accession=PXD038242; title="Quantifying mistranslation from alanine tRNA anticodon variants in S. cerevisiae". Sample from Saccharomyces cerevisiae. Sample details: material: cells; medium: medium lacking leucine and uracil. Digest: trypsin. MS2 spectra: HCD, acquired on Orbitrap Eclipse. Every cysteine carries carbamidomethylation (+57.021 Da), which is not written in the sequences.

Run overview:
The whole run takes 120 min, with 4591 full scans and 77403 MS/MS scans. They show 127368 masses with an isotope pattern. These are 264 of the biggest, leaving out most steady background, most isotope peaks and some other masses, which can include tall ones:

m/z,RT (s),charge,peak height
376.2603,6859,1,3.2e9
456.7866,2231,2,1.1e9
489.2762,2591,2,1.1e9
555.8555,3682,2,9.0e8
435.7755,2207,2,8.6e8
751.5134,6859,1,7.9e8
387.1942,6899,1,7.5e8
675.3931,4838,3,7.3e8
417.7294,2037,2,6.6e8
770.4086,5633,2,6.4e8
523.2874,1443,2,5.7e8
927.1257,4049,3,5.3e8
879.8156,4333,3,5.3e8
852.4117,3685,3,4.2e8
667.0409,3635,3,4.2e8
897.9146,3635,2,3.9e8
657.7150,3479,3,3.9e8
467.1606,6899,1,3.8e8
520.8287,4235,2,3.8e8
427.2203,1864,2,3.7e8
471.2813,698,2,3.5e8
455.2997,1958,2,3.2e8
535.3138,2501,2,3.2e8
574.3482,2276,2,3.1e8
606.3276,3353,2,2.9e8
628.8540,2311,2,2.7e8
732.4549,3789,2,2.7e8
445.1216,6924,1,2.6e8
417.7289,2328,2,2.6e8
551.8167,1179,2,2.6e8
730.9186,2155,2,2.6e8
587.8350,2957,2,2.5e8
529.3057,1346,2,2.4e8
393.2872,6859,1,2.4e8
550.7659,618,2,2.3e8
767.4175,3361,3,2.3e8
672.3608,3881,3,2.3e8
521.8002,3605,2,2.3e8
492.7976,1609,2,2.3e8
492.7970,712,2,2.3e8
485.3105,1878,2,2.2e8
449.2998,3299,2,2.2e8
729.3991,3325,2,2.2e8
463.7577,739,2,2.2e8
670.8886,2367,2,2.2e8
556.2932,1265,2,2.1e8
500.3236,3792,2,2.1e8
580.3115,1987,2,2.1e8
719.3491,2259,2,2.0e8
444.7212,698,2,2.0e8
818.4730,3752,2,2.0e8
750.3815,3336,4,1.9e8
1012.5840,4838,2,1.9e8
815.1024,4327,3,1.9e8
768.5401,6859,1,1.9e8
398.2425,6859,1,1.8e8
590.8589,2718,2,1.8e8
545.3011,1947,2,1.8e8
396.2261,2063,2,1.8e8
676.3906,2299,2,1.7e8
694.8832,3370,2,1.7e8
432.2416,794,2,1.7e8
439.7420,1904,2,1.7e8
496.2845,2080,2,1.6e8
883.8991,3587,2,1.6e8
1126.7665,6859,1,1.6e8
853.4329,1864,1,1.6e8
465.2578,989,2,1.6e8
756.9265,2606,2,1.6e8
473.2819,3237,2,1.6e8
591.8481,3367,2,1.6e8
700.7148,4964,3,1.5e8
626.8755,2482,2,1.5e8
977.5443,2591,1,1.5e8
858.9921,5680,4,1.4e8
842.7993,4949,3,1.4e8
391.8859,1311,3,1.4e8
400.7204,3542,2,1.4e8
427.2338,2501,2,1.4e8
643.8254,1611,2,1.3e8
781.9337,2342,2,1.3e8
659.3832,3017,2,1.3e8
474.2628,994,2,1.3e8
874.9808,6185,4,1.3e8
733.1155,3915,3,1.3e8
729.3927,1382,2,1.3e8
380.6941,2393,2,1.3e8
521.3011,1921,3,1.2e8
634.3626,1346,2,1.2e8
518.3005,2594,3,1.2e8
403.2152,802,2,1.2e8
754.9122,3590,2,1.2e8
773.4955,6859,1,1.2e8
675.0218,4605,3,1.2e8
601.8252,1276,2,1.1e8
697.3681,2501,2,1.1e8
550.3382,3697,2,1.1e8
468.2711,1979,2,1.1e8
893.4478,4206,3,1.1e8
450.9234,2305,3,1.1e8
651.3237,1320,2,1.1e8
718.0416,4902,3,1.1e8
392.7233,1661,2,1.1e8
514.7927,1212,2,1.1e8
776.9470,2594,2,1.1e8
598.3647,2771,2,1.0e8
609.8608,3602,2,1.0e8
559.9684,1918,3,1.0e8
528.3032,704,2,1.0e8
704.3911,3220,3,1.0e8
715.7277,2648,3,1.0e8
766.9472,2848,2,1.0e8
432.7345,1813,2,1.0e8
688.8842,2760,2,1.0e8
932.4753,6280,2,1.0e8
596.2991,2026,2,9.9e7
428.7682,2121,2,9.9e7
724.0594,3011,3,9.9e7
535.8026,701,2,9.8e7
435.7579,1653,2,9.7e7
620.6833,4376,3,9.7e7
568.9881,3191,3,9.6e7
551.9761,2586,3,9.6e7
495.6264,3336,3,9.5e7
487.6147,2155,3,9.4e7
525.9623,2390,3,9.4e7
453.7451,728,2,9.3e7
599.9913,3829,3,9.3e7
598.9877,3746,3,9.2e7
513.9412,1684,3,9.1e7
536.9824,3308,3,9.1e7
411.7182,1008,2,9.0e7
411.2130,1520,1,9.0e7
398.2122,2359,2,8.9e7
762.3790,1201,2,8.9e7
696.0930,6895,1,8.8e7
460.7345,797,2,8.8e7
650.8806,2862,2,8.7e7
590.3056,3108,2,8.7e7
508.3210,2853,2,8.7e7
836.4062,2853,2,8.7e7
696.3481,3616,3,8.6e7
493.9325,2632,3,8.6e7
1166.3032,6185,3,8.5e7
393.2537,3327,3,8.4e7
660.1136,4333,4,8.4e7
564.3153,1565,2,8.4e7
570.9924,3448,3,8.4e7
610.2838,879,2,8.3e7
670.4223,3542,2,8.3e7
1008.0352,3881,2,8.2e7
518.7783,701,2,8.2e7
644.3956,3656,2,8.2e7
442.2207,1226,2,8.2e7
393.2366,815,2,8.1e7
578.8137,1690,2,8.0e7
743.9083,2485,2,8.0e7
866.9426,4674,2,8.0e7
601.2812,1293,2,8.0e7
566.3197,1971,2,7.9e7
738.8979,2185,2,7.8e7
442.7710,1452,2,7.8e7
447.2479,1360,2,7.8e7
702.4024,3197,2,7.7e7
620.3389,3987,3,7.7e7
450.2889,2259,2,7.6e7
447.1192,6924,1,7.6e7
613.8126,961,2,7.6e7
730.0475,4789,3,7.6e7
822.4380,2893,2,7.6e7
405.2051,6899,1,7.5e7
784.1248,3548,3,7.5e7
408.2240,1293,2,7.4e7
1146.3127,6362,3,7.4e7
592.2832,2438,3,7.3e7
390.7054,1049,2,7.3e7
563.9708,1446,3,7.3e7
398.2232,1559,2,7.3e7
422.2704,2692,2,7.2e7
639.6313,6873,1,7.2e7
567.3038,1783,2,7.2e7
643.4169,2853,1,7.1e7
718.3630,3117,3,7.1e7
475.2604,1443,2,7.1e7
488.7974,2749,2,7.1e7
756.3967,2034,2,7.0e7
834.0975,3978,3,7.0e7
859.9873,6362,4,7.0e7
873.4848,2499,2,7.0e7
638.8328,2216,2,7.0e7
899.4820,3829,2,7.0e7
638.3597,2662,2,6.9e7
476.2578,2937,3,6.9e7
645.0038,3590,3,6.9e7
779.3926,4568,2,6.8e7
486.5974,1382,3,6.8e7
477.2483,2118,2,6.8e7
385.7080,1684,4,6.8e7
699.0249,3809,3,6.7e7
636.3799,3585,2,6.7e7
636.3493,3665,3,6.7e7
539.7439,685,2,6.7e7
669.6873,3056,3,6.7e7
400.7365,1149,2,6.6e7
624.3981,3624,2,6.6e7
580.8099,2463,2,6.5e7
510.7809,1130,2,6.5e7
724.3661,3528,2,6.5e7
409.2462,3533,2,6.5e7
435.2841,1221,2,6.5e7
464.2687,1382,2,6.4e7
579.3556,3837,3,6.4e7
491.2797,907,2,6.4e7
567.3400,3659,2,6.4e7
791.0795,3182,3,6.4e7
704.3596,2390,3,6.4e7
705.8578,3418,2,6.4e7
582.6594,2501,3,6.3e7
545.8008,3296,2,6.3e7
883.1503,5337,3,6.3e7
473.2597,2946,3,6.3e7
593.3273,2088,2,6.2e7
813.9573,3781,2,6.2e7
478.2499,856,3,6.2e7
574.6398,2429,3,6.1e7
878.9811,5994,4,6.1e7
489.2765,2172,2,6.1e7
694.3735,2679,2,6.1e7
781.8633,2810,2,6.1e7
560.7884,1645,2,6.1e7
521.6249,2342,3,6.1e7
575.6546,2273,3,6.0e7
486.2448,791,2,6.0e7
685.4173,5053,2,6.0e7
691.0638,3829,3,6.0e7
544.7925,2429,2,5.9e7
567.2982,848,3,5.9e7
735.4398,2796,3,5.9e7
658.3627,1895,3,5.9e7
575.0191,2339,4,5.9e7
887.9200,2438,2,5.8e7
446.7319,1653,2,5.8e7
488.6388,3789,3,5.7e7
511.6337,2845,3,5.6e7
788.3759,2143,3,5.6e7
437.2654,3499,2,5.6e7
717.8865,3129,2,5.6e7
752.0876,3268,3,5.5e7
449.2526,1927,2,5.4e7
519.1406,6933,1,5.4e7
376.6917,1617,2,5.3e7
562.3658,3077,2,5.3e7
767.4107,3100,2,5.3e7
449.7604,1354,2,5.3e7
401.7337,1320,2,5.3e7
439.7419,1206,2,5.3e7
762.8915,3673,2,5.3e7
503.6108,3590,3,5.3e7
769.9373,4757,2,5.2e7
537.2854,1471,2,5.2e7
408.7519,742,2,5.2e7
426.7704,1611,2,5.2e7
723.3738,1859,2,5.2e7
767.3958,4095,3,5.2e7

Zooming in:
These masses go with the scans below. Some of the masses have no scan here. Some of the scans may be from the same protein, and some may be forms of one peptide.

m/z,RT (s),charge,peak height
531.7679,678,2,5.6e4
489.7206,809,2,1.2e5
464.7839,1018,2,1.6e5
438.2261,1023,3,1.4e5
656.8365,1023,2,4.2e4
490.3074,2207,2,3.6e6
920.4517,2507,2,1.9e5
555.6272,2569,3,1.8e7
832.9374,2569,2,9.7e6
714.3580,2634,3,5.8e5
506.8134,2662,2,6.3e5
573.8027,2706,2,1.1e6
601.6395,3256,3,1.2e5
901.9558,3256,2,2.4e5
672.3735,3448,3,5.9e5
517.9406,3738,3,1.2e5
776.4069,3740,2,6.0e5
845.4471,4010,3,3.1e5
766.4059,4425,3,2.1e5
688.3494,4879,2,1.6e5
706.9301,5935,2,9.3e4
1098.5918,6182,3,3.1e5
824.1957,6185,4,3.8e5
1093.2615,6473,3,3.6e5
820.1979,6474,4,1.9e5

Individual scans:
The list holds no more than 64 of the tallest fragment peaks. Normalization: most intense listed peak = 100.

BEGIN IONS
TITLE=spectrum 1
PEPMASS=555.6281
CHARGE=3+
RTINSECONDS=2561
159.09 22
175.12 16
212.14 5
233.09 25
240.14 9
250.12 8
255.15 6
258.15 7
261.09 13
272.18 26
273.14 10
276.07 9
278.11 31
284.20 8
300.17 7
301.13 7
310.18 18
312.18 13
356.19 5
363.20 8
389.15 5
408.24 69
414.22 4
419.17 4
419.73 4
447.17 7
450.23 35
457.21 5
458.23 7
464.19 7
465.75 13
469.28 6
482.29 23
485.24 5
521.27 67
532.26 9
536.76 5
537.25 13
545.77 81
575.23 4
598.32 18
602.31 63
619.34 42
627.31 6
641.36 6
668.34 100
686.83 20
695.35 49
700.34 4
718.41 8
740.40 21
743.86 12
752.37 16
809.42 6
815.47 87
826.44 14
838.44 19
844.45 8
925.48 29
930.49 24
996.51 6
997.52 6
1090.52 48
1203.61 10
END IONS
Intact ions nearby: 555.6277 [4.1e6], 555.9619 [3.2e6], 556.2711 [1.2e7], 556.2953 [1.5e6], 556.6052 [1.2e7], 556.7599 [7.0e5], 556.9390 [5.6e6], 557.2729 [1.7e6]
Call: IK[Acetyl]GGAEAASK[Acetyl]FASSTR, probability 0.80 / another sequence or form, probability 0.20
Fragment matches: y1 = 175.12, b2 = 284.20, internal K[Acetyl]GGA = 356.19, y3 = 363.20, b9++ = 414.22, y7++ = 419.73, y4 = 450.23, b5 = 469.28, y5 = 521.27, b6 = 598.32, y6 = 668.34, b8 = 740.40, b9-H2O = 809.42, y7 = 838.44, y8 = 925.48, y9 = 996.51, y9 M+1 = 997.52

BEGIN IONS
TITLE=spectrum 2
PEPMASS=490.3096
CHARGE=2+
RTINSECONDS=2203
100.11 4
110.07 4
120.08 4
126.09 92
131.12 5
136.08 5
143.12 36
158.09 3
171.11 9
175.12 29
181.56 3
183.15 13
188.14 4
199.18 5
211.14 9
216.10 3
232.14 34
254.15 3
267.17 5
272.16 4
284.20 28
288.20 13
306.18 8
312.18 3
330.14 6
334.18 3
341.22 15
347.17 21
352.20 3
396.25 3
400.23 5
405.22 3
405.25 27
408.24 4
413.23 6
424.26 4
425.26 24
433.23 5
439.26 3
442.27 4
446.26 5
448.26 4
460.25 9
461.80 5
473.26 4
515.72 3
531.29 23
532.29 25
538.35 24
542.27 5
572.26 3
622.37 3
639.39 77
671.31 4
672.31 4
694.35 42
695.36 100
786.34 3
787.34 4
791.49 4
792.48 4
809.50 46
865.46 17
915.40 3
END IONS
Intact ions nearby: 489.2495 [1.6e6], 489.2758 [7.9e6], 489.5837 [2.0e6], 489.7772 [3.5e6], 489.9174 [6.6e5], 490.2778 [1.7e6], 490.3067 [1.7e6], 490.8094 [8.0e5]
Call: GLK[Acetyl]TLHLR, probability 0.99
Fragment matches: immonium H = 110.07, immonium K(ac)-NH3 = 126.09, a2 = 143.12, y1-NH3 = 158.09, b2 = 171.11, y1 = 175.12, y2 = 288.20, b3 = 341.22, internal TLH = 352.20, y6-H2O++ = 396.25, y6++ = 405.25, y3-NH3 = 408.24, b4-H2O = 424.26, y3 = 425.26, b4 = 442.27, y7++ = 461.80, y4 = 538.35, y5-NH3 = 622.37, y5 = 639.39, y6-H2O = 791.49, y6-NH3 = 792.48, y6 = 809.50
Probable co-eluting peptide: IPLIDQDEETHR, 3+, precursor 489.25. Ions: b2 = 211.14, y2 = 312.18, y3 = 413.23, y4 = 542.27, y5 = 671.31, y6 = 786.34

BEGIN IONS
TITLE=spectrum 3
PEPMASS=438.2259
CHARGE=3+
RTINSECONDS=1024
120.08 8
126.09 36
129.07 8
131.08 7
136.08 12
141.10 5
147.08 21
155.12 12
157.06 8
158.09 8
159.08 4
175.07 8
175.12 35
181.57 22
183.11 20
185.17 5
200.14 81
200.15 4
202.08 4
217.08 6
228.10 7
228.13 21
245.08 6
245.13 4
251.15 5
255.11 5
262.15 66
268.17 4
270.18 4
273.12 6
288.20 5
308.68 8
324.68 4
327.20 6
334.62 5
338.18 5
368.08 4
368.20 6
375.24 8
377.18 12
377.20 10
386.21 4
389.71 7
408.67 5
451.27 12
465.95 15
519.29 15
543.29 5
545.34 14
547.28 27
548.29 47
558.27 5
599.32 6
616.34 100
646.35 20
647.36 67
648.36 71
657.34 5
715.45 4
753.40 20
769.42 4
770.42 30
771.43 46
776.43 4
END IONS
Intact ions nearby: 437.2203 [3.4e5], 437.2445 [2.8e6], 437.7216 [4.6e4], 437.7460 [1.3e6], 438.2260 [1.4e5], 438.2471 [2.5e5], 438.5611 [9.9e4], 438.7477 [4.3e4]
Call: SSANSLHPGSSLR, probability 0.99
Fragment matches: a2 = 147.08, b2-H2O = 157.06, y1-NH3 = 158.09, b2 = 175.07, y1 = 175.12, b3-H2O = 228.10, internal SAN-H2O = 255.11, internal SAN = 273.12, y2 = 288.20, y6++ = 308.68, internal SLH = 338.18, y7-H2O++ = 368.20, y3 = 375.24, y7++ = 377.20, y5 = 519.29, y6-NH3 = 599.32, y6 = 616.34, y7 = 753.40

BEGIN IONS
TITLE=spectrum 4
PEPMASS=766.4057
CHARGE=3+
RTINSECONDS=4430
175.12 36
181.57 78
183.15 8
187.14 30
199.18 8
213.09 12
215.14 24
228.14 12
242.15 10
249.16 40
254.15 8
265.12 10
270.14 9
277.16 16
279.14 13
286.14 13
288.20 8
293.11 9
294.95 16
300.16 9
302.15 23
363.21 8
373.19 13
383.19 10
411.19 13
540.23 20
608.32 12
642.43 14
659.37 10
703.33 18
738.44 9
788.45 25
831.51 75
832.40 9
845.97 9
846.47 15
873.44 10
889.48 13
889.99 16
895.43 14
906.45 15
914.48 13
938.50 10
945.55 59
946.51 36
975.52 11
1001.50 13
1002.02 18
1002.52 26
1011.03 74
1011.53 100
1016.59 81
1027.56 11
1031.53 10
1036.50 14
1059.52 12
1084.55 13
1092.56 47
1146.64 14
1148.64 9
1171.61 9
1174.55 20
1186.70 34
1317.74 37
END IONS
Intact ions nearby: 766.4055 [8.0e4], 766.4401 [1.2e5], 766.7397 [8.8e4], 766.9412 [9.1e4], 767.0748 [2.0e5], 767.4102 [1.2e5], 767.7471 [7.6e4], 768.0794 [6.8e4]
Call: IYENSDTK[Acetyl]RPFFDLK[Acetyl]ALR, probability 0.85 / another sequence or form, probability 0.15
Fragment matches: y1 = 175.12, a2 = 249.16, b2 = 277.16, y2 = 288.20, y5 = 642.43, y12++ = 788.45, y13++ = 845.97, y13++ M+1 = 846.47, y14++ = 889.48, y14++ M+1 = 889.99, y15++ = 946.51, y16-H2O++ = 1002.02, y16-NH3++ = 1002.52, y16++ = 1011.03, y16++ M+1 = 1011.53, y17++ = 1092.56, y9 = 1148.64

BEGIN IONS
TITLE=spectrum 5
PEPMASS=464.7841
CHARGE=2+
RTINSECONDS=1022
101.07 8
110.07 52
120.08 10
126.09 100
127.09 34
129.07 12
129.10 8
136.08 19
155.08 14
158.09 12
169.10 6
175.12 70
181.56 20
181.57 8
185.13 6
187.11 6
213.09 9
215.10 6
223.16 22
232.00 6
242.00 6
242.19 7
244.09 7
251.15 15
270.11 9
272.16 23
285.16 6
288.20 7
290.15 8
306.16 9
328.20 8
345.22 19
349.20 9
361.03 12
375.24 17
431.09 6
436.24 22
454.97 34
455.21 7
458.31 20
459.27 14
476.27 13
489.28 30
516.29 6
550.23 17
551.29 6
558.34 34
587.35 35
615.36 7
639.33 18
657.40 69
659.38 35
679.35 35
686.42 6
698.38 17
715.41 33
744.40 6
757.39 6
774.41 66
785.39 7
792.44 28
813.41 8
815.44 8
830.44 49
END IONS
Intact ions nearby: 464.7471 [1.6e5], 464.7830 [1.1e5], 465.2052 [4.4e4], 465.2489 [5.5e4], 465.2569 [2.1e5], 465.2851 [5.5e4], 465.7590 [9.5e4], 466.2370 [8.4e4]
Call: TK[Acetyl]VVNK[Acetyl]R, probability 0.90
Fragment matches: immonium K(ac)-NH3 = 126.09, y1-NH3 = 158.09, y1 = 175.12, b2 = 272.16, y2-NH3 = 328.20, y2 = 345.22, y3 = 459.27, y4 = 558.34, y5 = 657.40

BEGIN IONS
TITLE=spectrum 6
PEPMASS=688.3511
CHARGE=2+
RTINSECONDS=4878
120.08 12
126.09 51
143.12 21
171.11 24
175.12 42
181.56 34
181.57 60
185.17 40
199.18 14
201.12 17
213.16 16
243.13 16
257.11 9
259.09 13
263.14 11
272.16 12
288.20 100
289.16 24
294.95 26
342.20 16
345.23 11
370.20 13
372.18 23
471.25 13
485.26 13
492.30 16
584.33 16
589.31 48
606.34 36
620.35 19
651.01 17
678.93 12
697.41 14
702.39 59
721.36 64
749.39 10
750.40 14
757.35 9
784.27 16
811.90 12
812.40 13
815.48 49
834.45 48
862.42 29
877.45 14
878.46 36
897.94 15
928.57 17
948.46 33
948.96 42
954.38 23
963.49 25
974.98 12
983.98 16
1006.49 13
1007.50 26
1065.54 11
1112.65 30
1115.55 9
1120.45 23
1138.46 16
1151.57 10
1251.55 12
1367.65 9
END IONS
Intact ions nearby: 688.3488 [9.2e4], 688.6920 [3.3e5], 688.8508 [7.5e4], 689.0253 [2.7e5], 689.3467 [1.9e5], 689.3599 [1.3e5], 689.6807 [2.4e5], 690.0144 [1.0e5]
Call: [Acetyl]-VDLEQEFALGGR, probability 0.90
Fragment matches: immonium F = 120.08, y1 = 175.12, b2 = 257.11, y3 = 289.16, a3 = 342.20, b3 = 370.20, y6 = 620.35, y7 = 749.39, y8 = 877.45, y9 = 1006.49

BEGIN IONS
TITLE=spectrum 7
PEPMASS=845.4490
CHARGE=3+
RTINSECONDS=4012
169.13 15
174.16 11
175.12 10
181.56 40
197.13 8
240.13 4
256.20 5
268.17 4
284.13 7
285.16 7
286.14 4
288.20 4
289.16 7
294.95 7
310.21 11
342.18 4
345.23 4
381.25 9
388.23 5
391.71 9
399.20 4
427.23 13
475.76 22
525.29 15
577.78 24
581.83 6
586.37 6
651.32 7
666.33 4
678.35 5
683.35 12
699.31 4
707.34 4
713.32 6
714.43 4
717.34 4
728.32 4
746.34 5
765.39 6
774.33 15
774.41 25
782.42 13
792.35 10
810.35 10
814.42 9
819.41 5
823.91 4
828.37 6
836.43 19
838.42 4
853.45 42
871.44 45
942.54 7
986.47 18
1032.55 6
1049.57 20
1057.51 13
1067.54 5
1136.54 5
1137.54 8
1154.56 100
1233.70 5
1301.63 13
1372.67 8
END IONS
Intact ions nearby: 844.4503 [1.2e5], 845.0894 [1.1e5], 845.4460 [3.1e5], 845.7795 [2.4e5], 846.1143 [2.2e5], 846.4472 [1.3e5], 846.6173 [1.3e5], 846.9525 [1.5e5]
Call: [Acetyl]-NKNNK[Acetyl]VAPVLAFPADGPNNTVGGR, probability 0.45 / NK[Acetyl]NNK[Acetyl]VAPVLAFPADGPNNTVGGR, probability 0.10 / another sequence or form, probability 0.45
Fragment matches for the first candidate: internal PV-CO = 169.13, y1 = 175.12, internal PV = 197.13, internal VAP = 268.17, internal PAD = 284.13, b2 = 285.16, y3 = 289.16, internal PVL = 310.21, b5++ = 342.18, internal APVL = 381.25, y4 = 388.23, b6++ = 391.71, b3 = 399.20, b7++ = 427.23, b8++ = 475.76, b9++ = 525.29, y12++ = 577.78, b10++ = 581.83, y13++ = 651.32, b5-NH3 = 666.33, b5 = 683.35, b6-NH3 = 765.39, b6 = 782.42, y8 = 814.42, b7-NH3 = 836.43, b7 = 853.45, y9 = 871.44, y10 = 986.47, b9-NH3 = 1032.55, b9 = 1049.57, y11 = 1057.51, y12-H2O = 1136.54, y12 = 1154.56, b11 = 1233.70, y13 = 1301.63, y14 = 1372.67

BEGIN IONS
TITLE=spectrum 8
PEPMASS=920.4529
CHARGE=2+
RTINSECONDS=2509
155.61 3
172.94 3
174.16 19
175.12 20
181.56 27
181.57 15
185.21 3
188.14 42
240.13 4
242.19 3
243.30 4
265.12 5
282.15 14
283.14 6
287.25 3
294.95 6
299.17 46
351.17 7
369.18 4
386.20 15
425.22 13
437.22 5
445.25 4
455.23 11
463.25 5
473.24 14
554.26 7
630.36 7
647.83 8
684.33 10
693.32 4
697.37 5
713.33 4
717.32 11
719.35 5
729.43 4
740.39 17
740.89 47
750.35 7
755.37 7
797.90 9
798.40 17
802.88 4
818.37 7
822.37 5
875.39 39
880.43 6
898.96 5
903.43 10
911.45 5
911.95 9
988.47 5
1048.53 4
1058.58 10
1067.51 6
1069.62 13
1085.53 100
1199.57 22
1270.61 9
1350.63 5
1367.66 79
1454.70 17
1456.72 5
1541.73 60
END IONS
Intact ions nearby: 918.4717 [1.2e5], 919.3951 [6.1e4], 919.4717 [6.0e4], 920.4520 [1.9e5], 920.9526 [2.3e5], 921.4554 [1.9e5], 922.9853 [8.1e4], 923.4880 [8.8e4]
Call: K[Acetyl]QSSPANPIGTYEYSR, probability 0.99
Fragment matches: y1 = 175.12, internal TY = 265.12, b2-NH3 = 282.15, internal PAN = 283.14, b2 = 299.17, b3-NH3 = 369.18, b3 = 386.20, y3 = 425.22, b4-H2O = 455.23, b4 = 473.24, y4 = 554.26, y12++ = 684.33, y5 = 717.32, b7 = 755.37, y6 = 818.37, y7 = 875.39, p-H2O++ = 911.45, p-H2O++ M+1 = 911.95, y8 = 988.47, y9-H2O = 1067.51, y9 = 1085.53, y10 = 1199.57, y11 = 1270.61, y12-NH3 = 1350.63, y12 = 1367.66, y13 = 1454.70, y14 = 1541.73

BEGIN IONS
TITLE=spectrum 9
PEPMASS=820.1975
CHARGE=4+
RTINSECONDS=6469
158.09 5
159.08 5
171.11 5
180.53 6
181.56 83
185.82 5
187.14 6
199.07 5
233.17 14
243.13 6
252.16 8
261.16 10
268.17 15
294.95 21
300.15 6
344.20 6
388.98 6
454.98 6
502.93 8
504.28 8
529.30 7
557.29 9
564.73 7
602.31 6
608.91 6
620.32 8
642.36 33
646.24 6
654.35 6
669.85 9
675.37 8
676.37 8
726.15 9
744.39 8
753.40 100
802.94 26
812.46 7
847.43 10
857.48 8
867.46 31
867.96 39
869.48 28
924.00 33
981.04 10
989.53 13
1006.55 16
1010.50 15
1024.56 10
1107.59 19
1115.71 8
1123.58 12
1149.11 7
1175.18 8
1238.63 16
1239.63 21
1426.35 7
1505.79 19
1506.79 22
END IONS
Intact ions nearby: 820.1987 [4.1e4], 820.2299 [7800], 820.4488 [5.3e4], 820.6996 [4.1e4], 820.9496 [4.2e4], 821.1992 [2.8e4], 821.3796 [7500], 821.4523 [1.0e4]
Call: LFTLAESLGGIESLLEVPAVMTHGGIPK[Acetyl]EAR, probability 0.90
Fragment matches: y1-NH3 = 158.09, internal LG = 171.11, a2 = 233.17, internal IE = 243.13, b2 = 261.16, internal PK[Acetyl] = 268.17, internal K[Acetyl]E = 300.15, b3-H2O = 344.20, y5 = 642.36, b6 = 675.37, b7-H2O = 744.39, y14++ = 753.40, y15++ = 802.94, y7 = 812.46, b8-H2O = 857.48, y16++ = 867.46, y16++ M+1 = 867.96, y8 = 869.48, y17++ = 924.00, b10 = 989.53, y9 = 1006.55, y10 = 1107.59, y11 = 1238.63, y11 M+1 = 1239.63, y14 = 1505.79, y14 M+1 = 1506.79

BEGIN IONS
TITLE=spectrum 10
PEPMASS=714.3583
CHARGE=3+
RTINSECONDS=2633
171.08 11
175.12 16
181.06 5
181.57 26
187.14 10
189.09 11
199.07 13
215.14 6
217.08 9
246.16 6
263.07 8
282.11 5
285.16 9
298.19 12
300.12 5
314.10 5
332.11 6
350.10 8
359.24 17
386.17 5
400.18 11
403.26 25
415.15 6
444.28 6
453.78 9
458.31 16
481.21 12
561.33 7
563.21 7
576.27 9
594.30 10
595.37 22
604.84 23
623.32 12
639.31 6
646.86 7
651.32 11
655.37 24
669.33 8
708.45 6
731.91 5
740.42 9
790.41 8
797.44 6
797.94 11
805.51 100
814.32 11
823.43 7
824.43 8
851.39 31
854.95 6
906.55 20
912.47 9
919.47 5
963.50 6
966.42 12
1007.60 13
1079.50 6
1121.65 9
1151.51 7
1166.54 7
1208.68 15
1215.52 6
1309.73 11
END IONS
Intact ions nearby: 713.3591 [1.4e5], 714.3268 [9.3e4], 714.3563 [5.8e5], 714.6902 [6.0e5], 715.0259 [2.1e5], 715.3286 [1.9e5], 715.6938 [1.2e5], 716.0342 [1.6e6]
Call: ESTDDNK[Acetyl]TSNTTPLHVLAR, probability 0.99
Fragment matches: y1 = 175.12, a2 = 189.09, b2-H2O = 199.07, b2 = 217.08, y2 = 246.16, internal NK[Acetyl] = 285.16, y5++ = 298.19, b3-H2O = 300.12, internal TDD-H2O = 314.10, internal TDD = 332.11, y3 = 359.24, internal DNK[Acetyl] = 400.18, y7++ = 403.26, b4-H2O = 415.15, y8++ = 453.78, y4 = 458.31, y10++ = 561.33, y5 = 595.37, y11++ = 604.84, y12-NH3++ = 646.86, y12++ = 655.37, y6 = 708.45, y13-NH3++ = 731.91, y13++ = 740.42, y14++ = 797.44, y14++ M+1 = 797.94, y7 = 805.51, b7-H2O = 814.32, y15++ = 854.95, y8 = 906.55, y16++ = 912.47, y9 = 1007.60, y10 = 1121.65, y11 = 1208.68, y12 = 1309.73

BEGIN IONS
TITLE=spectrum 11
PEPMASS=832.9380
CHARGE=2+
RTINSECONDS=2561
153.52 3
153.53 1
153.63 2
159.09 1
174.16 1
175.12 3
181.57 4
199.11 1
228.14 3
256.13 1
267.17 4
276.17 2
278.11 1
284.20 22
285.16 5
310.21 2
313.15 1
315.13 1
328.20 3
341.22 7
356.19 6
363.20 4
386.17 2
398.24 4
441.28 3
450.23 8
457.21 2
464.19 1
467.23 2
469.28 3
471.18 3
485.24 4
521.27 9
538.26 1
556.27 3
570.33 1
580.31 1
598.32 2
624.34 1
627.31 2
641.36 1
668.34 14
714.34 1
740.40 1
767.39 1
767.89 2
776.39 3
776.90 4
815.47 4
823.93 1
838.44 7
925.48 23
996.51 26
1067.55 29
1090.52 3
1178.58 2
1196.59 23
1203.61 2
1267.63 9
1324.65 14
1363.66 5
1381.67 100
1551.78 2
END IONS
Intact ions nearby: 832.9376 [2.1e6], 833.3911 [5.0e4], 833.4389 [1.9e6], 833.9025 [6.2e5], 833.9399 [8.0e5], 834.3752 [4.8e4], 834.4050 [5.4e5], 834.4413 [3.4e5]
Call: IK[Acetyl]GGAEAASK[Acetyl]FASSTR, probability 0.90
Fragment matches: y1 = 175.12, internal K[Acetyl]G = 228.14, b2-NH3 = 267.17, y2 = 276.17, b2 = 284.20, internal K[Acetyl]GG = 285.16, internal GGAE = 315.13, b3 = 341.22, internal K[Acetyl]GGA = 356.19, y3 = 363.20, b4 = 398.24, a5 = 441.28, y4 = 450.23, b5 = 469.28, y5 = 521.27, a6 = 570.33, b6-H2O = 580.31, b6 = 598.32, y6 = 668.34, b8 = 740.40, y15-H2O++ = 767.39, y15-H2O++ M+1 = 767.89, y15++ = 776.39, y15++ M+1 = 776.90, p-H2O++ = 823.93, y7 = 838.44, y8 = 925.48, y9 = 996.51, y10 = 1067.55, y11-H2O = 1178.58, y11 = 1196.59, y12 = 1267.63, y13 = 1324.65, y14-H2O = 1363.66, y14 = 1381.67, y15 = 1551.78

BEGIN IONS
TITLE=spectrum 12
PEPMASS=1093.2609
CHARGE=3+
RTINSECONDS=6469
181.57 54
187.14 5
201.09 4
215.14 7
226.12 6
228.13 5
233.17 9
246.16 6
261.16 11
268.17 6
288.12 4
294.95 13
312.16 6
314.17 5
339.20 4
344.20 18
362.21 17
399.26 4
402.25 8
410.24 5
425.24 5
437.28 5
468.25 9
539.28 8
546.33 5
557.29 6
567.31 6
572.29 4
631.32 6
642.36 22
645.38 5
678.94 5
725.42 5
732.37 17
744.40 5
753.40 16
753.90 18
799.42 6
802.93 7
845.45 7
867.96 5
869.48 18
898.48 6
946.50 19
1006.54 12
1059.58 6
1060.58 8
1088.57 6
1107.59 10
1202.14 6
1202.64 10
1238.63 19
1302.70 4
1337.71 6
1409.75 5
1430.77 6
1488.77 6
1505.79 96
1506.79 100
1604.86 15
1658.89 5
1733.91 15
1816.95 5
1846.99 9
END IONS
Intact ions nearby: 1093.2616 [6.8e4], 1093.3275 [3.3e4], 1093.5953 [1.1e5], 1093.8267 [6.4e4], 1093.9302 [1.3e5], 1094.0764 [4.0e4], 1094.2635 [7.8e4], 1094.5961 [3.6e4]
Same neutral mass as scan 9, in a different charge state and at about the same time. Recurring here: that scan's y5, y8, y9, y10, y11, y14, y14++ and y15++.
Call: LFTLAESLGGIESLLEVPAVMTHGGIPK[Acetyl]EAR, probability 0.99
Fragment matches: internal TL-CO = 187.14, internal AE = 201.09, internal TL = 215.14, internal LGG = 228.13, a2 = 233.17, y2 = 246.16, b2 = 261.16, internal PK[Acetyl] = 268.17, internal AES = 288.12, internal LAE = 314.17, b3-H2O = 344.20, b3 = 362.21, internal PK[Acetyl]EA = 468.25, b5 = 546.33, y5 = 642.36, b7-H2O = 744.40, y14++ = 753.40, y14++ M+1 = 753.90, y15++ = 802.93, y8 = 869.48, y9 = 1006.54, y10 = 1107.59, y23++ = 1202.14, y23++ M+1 = 1202.64, y11 = 1238.63, y12 = 1337.71, y14-NH3 = 1488.77, y14 = 1505.79, y14 M+1 = 1506.79, y15 = 1604.86, y16 = 1733.91, y17 = 1846.99

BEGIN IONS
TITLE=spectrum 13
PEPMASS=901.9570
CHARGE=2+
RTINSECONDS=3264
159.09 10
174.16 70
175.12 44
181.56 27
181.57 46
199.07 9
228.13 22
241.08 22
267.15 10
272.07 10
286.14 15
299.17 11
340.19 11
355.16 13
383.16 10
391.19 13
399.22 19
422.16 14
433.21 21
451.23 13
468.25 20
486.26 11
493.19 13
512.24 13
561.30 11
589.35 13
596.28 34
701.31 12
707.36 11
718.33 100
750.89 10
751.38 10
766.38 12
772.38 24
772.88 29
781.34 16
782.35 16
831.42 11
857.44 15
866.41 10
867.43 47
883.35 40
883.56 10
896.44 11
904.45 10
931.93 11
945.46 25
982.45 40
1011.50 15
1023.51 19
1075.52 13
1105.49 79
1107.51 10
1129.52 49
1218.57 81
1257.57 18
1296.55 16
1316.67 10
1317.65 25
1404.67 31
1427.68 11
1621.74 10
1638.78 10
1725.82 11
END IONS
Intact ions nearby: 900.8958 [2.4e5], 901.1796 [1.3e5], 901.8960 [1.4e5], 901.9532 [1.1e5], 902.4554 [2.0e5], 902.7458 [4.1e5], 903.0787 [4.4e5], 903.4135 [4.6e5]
Call: LDK[Acetyl]SVICNIPTESER, probability 0.99
Fragment matches: y1 = 175.12, y3 = 391.19, b3 = 399.22, b4-H2O = 468.25, b4 = 486.26, y6-NH3 = 701.31, y6 = 718.33, y7 = 831.42, y8 = 945.46, y9 = 1105.49, y10 = 1218.57, y11 = 1317.65, y12 = 1404.67

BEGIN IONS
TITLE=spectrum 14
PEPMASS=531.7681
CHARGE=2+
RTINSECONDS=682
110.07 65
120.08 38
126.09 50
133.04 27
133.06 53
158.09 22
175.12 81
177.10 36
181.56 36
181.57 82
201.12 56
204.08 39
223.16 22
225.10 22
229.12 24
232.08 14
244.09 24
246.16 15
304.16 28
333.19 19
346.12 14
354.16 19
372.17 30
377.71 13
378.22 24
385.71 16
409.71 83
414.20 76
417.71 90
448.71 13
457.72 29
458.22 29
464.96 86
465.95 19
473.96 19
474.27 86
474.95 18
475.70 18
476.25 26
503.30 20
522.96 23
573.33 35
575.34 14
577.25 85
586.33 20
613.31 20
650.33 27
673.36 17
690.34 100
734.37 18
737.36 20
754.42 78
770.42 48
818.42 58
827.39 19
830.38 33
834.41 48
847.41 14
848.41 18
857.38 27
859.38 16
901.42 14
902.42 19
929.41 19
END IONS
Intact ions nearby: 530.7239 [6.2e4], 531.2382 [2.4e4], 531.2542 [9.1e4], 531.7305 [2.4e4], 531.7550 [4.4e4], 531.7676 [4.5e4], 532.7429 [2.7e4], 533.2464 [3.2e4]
Call: VEPSM[Oxidation]K[Acetyl]SAR, probability 0.99
Fragment matches: immonium K(ac)-NH3 = 126.09, y1-NH3 = 158.09, y1 = 175.12, a2 = 201.12, b2 = 229.12, y2 = 246.16, y3 = 333.19, y7-CH4SO++ = 385.71, y7++ = 417.71, y4 = 503.30, y5-CH4SO = 586.33, y5 = 650.33, y6-CH4SO = 673.36, y6 = 737.36, y7-CH4SO = 770.42, y7 = 834.41

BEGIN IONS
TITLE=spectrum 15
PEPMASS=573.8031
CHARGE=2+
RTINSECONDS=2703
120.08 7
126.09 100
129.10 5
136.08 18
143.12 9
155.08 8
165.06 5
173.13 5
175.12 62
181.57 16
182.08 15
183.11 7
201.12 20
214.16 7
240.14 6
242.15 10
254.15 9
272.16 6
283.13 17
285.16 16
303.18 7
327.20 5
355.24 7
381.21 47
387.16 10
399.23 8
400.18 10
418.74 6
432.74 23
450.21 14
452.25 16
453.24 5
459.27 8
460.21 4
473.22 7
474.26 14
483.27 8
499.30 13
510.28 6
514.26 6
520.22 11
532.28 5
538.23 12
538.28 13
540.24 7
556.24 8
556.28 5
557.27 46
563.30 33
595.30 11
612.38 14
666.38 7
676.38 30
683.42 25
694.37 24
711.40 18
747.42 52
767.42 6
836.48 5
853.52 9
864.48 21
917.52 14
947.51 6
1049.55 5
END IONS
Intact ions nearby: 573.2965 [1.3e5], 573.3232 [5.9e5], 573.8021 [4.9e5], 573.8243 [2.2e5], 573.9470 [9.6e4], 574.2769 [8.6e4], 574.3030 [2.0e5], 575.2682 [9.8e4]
Call: no reliable match

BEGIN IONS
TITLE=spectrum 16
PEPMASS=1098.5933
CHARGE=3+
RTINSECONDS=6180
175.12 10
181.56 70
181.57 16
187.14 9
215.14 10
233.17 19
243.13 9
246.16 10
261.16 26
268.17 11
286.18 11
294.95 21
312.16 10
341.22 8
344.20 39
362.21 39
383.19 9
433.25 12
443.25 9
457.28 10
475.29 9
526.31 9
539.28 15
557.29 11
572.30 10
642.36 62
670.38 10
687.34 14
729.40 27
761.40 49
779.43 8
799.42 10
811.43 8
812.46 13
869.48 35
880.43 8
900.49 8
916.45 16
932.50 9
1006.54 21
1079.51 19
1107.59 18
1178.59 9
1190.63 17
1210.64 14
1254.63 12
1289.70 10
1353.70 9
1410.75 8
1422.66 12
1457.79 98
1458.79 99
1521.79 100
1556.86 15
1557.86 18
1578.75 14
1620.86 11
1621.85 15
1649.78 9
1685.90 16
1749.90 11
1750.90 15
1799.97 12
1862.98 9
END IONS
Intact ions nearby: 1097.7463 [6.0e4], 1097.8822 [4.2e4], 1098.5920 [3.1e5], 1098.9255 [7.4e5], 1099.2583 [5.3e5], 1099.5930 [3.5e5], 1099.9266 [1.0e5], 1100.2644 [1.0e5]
Compared with scan 9, this peptide measures about 16.00 Da heavier. Shared peaks include scan 9's b2, y5, y7, y8, y9 and y10. Moved by the same mass, divided by the ion's charge: that scan's y11 to 1254.63, y14 to 1521.79, y14++ to 761.40.
Call: LFTLAESLGGIESLLEVPAVM[Oxidation]THGGIPK[Acetyl]EAR, probability 0.99
Fragment matches: y1 = 175.12, internal TL-CO = 187.14, internal TL = 215.14, a2 = 233.17, internal IE = 243.13, y2 = 246.16, b2 = 261.16, internal PK[Acetyl] = 268.17, internal TLA = 286.18, internal LGGI = 341.22, b3-H2O = 344.20, b3 = 362.21, internal FTLA = 433.25, internal IESL = 443.25, b4-H2O = 457.28, b4 = 475.29, y5 = 642.36, y14-CH4SO++ = 729.40, y14++ = 761.40, y7 = 812.46, y8 = 869.48, y9 = 1006.54, y10 = 1107.59, y11-CH4SO = 1190.63, y11 = 1254.63, y12-CH4SO = 1289.70, y12 = 1353.70, y14-CH4SO = 1457.79, y14-CH4SO M+1 = 1458.79, y14 = 1521.79, y15-CH4SO = 1556.86, y15-CH4SO M+1 = 1557.86, y15 = 1620.86, y15 M+1 = 1621.85, y16-CH4SO = 1685.90, y16 = 1749.90, y16 M+1 = 1750.90, y17 = 1862.98

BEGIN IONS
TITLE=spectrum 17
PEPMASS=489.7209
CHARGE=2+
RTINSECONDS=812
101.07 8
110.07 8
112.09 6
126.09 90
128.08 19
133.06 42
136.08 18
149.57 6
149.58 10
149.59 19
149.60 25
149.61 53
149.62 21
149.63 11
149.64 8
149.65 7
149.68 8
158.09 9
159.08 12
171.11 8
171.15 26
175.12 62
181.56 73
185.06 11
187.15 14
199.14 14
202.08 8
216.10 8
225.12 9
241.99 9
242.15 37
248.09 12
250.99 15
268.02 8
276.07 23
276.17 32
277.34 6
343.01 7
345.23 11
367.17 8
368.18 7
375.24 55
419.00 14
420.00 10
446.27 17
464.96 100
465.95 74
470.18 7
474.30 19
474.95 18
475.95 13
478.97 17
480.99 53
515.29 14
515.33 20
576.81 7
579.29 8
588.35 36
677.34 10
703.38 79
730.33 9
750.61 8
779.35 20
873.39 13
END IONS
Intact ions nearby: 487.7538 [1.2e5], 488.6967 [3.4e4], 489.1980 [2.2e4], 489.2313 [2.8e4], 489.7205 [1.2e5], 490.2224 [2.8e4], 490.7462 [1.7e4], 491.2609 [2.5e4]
Call: DCDNVVTR, probability 0.99
Fragment matches: immonium R-NH3 = 112.09, y1-NH3 = 158.09, y1 = 175.12, b2 = 276.07, y2 = 276.17, y3 = 375.24, y4 = 474.30, y5 = 588.35, y6 = 703.38

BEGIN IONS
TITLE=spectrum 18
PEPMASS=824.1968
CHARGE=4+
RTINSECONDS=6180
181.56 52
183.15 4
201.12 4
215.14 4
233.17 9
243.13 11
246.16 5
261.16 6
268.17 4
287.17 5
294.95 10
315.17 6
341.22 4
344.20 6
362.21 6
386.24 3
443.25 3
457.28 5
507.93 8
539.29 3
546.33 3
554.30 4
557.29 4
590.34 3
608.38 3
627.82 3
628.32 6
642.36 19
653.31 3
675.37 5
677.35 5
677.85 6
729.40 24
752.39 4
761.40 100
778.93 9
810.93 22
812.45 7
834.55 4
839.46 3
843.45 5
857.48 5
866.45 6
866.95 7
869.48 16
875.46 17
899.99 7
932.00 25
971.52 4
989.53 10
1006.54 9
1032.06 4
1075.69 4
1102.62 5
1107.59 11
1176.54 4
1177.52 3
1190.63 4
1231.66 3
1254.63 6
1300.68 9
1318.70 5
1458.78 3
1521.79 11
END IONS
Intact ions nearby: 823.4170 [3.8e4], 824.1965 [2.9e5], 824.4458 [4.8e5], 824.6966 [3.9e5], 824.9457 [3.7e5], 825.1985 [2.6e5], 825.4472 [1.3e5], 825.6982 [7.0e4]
The same neutral mass as scan 16, at another charge and at about the same time. Shared peaks include that scan's y2, y5, y8, y9, y10, y11, y14 and y14++.
Call: LFTLAESLGGIESLLEVPAVM[Oxidation]THGGIPK[Acetyl]EAR, probability 0.99
Fragment matches: internal SL = 201.12, internal TL = 215.14, a2 = 233.17, internal IE = 243.13, y2 = 246.16, b2 = 261.16, internal PK[Acetyl] = 268.17, internal SLGG = 315.17, internal LGGI = 341.22, b3-H2O = 344.20, b3 = 362.21, internal IESL = 443.25, b4-H2O = 457.28, y14+++ = 507.93, b5 = 546.33, y10++ = 554.30, y11++ = 627.82, y5 = 642.36, internal PAVM[Oxidation]TH = 653.31, b6 = 675.37, y12++ = 677.35, y12++ M+1 = 677.85, y14-CH4SO++ = 729.40, y14-H2O++ = 752.39, y14++ = 761.40, y15-CH4SO++ = 778.93, y15++ = 810.93, y16-CH4SO++ = 843.45, b8-H2O = 857.48, y16-H2O++ = 866.45, y16-H2O++ M+1 = 866.95, y8 = 869.48, y16++ = 875.46, y17-CH4SO++ = 899.99, y17++ = 932.00, b10-H2O = 971.52, b10 = 989.53, y9 = 1006.54, y19++ = 1032.06, b11 = 1102.62, y10 = 1107.59, y11-CH4SO = 1190.63, b12 = 1231.66, y11 = 1254.63, b13-H2O = 1300.68, b13 = 1318.70, y14 = 1521.79

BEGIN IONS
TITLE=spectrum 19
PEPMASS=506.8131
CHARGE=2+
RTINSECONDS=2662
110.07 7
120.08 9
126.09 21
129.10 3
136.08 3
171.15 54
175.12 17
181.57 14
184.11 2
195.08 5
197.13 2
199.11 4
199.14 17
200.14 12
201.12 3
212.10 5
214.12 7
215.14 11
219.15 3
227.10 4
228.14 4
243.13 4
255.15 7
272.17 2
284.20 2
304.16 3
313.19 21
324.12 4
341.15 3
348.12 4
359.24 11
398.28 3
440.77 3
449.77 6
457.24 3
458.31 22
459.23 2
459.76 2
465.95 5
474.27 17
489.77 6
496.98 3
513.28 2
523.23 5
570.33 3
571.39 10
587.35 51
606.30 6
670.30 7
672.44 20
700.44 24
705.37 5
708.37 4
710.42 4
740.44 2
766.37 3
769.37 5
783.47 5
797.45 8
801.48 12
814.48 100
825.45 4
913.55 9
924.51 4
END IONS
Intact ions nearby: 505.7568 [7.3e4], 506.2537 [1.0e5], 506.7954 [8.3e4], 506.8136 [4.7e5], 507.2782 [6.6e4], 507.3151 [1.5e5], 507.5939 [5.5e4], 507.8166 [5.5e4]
Call: VVNILK[Acetyl]ER, probability 0.99
Fragment matches: immonium K(ac)-NH3 = 126.09, a2 = 171.15, y1 = 175.12, b2 = 199.14, internal NI-CO = 200.14, internal VN = 214.12, internal NI = 228.14, internal LK[Acetyl] = 284.20, y2 = 304.16, b3 = 313.19, y3-NH3 = 457.24, y3 = 474.27, y4 = 587.35, y5 = 700.44, y6-NH3 = 797.45, y6 = 814.48, y7 = 913.55

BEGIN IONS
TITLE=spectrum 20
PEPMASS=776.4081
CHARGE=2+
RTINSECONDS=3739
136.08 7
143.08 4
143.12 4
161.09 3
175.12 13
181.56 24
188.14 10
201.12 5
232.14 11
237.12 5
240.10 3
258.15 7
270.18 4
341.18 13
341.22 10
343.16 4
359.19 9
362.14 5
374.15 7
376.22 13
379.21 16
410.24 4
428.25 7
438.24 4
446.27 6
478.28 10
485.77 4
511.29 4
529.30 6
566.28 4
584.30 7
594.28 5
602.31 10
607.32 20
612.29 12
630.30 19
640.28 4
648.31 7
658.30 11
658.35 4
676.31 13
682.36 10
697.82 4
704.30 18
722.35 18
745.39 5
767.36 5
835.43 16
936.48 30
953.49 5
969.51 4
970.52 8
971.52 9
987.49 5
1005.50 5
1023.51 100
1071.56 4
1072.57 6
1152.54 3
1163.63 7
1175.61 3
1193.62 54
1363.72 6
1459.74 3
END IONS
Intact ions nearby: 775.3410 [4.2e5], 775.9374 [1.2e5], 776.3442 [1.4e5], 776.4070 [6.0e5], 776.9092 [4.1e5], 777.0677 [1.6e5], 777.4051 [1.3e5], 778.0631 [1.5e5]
Call: TSK[Acetyl]K[Acetyl]STLDEVFGR, probability 0.90
Fragment matches: immonium K(ac) = 143.12, a2 = 161.09, y1 = 175.12, y2 = 232.14, internal SK[Acetyl] = 258.15, b3-H2O = 341.18, internal K[Acetyl]K[Acetyl] = 341.22, b3 = 359.19, y3 = 379.21, internal SK[Acetyl]K[Acetyl]-H2O = 410.24, internal SK[Acetyl]K[Acetyl] = 428.25, y4 = 478.28, b4-H2O = 511.29, b4 = 529.30, y5 = 607.32, y11++ = 682.36, y6 = 722.35, y7 = 835.43, y8 = 936.48, y9-H2O = 1005.50, y9 = 1023.51, y10-H2O = 1175.61, y10 = 1193.62, y11 = 1363.72

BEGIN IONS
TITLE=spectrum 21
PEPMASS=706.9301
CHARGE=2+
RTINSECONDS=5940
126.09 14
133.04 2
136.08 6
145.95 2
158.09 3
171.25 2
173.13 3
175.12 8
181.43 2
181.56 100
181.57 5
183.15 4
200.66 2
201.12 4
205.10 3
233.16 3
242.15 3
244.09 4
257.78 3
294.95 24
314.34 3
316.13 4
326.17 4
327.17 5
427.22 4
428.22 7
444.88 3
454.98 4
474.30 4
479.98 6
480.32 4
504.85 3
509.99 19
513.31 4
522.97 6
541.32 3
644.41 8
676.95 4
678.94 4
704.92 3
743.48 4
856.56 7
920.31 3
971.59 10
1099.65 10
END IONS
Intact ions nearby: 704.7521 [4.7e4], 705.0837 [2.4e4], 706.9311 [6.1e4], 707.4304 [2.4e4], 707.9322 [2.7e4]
Call: ISIQDLVK[Acetyl]VLSR, probability 0.99
Fragment matches: immonium K(ac)-NH3 = 126.09, y1-NH3 = 158.09, a2 = 173.13, y1 = 175.12, b2 = 201.12, y4 = 474.30, y9-H2O++ = 541.32, y5 = 644.41, y6 = 743.48, y7 = 856.56, y8 = 971.59, y9 = 1099.65

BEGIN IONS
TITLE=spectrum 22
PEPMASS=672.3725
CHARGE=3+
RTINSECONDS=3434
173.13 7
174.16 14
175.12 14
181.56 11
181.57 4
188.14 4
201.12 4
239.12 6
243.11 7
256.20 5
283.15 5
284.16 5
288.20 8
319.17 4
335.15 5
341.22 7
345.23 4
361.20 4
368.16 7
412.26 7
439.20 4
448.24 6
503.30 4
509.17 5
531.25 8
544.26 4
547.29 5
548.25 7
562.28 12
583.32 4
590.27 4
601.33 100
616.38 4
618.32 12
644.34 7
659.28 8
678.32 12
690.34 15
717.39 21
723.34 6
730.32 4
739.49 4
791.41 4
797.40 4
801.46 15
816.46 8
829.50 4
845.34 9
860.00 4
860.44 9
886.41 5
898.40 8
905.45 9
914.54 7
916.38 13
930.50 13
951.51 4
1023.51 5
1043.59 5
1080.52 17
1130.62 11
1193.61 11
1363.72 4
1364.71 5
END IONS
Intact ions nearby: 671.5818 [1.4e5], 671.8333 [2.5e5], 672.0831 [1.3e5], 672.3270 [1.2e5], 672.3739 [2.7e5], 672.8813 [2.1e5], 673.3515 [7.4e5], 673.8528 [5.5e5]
Call: unknown

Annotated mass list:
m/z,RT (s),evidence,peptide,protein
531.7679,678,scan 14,VEPSM[Oxidation]K[Acetyl]SAR,PEX1
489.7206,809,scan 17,DCDNVVTR,PEX1
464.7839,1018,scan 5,TK[Acetyl]VVNK[Acetyl]R,PDP3
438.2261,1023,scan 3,SSANSLHPGSSLR,EAF3
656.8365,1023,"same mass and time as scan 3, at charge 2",SSANSLHPGSSLR,EAF3
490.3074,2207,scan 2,GLK[Acetyl]TLHLR,CYS3
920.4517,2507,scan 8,K[Acetyl]QSSPANPIGTYEYSR,CYS3
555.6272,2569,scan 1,IK[Acetyl]GGAEAASK[Acetyl]FASSTR (uncertain),"CYS3, if the peptide is right"
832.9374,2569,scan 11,IK[Acetyl]GGAEAASK[Acetyl]FASSTR,CYS3
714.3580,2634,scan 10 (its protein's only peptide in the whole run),ESTDDNK[Acetyl]TSNTTPLHVLAR,RMT2 (rests on one peptide)
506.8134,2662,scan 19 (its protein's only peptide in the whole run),VVNILK[Acetyl]ER,RTT103 (rests on one peptide)
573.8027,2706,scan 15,no label,-
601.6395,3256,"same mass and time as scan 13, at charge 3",LDK[Acetyl]SVICNIPTESER,PEX1
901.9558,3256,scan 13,LDK[Acetyl]SVICNIPTESER,PEX1
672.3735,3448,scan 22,no label,-
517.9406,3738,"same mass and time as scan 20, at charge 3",TSK[Acetyl]K[Acetyl]STLDEVFGR,YHR097C
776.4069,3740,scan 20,TSK[Acetyl]K[Acetyl]STLDEVFGR,YHR097C
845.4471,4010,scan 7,[Acetyl]-NKNNK[Acetyl]VAPVLAFPADGPNNTVGGR (only a guess),"YHR097C, if the peptide is right"
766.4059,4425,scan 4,IYENSDTK[Acetyl]RPFFDLK[Acetyl]ALR,PDP3
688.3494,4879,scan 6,[Acetyl]-VDLEQEFALGGR,EAF3
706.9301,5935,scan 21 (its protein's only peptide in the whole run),ISIQDLVK[Acetyl]VLSR,ELM1 (rests on one peptide)
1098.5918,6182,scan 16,LFTLAESLGGIESLLEVPAVM[Oxidation]THGGIPK[Acetyl]EAR,CYS3
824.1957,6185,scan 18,LFTLAESLGGIESLLEVPAVM[Oxidation]THGGIPK[Acetyl]EAR,CYS3
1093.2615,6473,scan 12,LFTLAESLGGIESLLEVPAVMTHGGIPK[Acetyl]EAR,CYS3
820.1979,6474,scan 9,LFTLAESLGGIESLLEVPAVMTHGGIPK[Acetyl]EAR,CYS3

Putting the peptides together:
- Scans 2, 8, 9, 11, 12, 16 and 18: 4 peptides of Cystathionine gamma-lyase (CYS3, P31373). These scans cover residues 37-52, 250-257 and 313-359 of its 394 residues. Scan 1 may belong here too.
- Scans 3 and 6: 2 peptides of Chromatin modification-related protein EAF3 (EAF3, Q12432). These scans cover residues 2-13 and 175-187 of its 401 residues.
- Scans 4 and 5: 2 peptides of NuA3 HAT complex component PDP3 (PDP3, Q06188). These scans cover residues 138-144 and 238-255 of its 304 residues.
- Scans 13, 14 and 17: 3 peptides of Peroxisomal ATPase PEX1 (PEX1, P24004). These scans cover residues 164-172, 661-668 and 856-870 of its 1043 residues.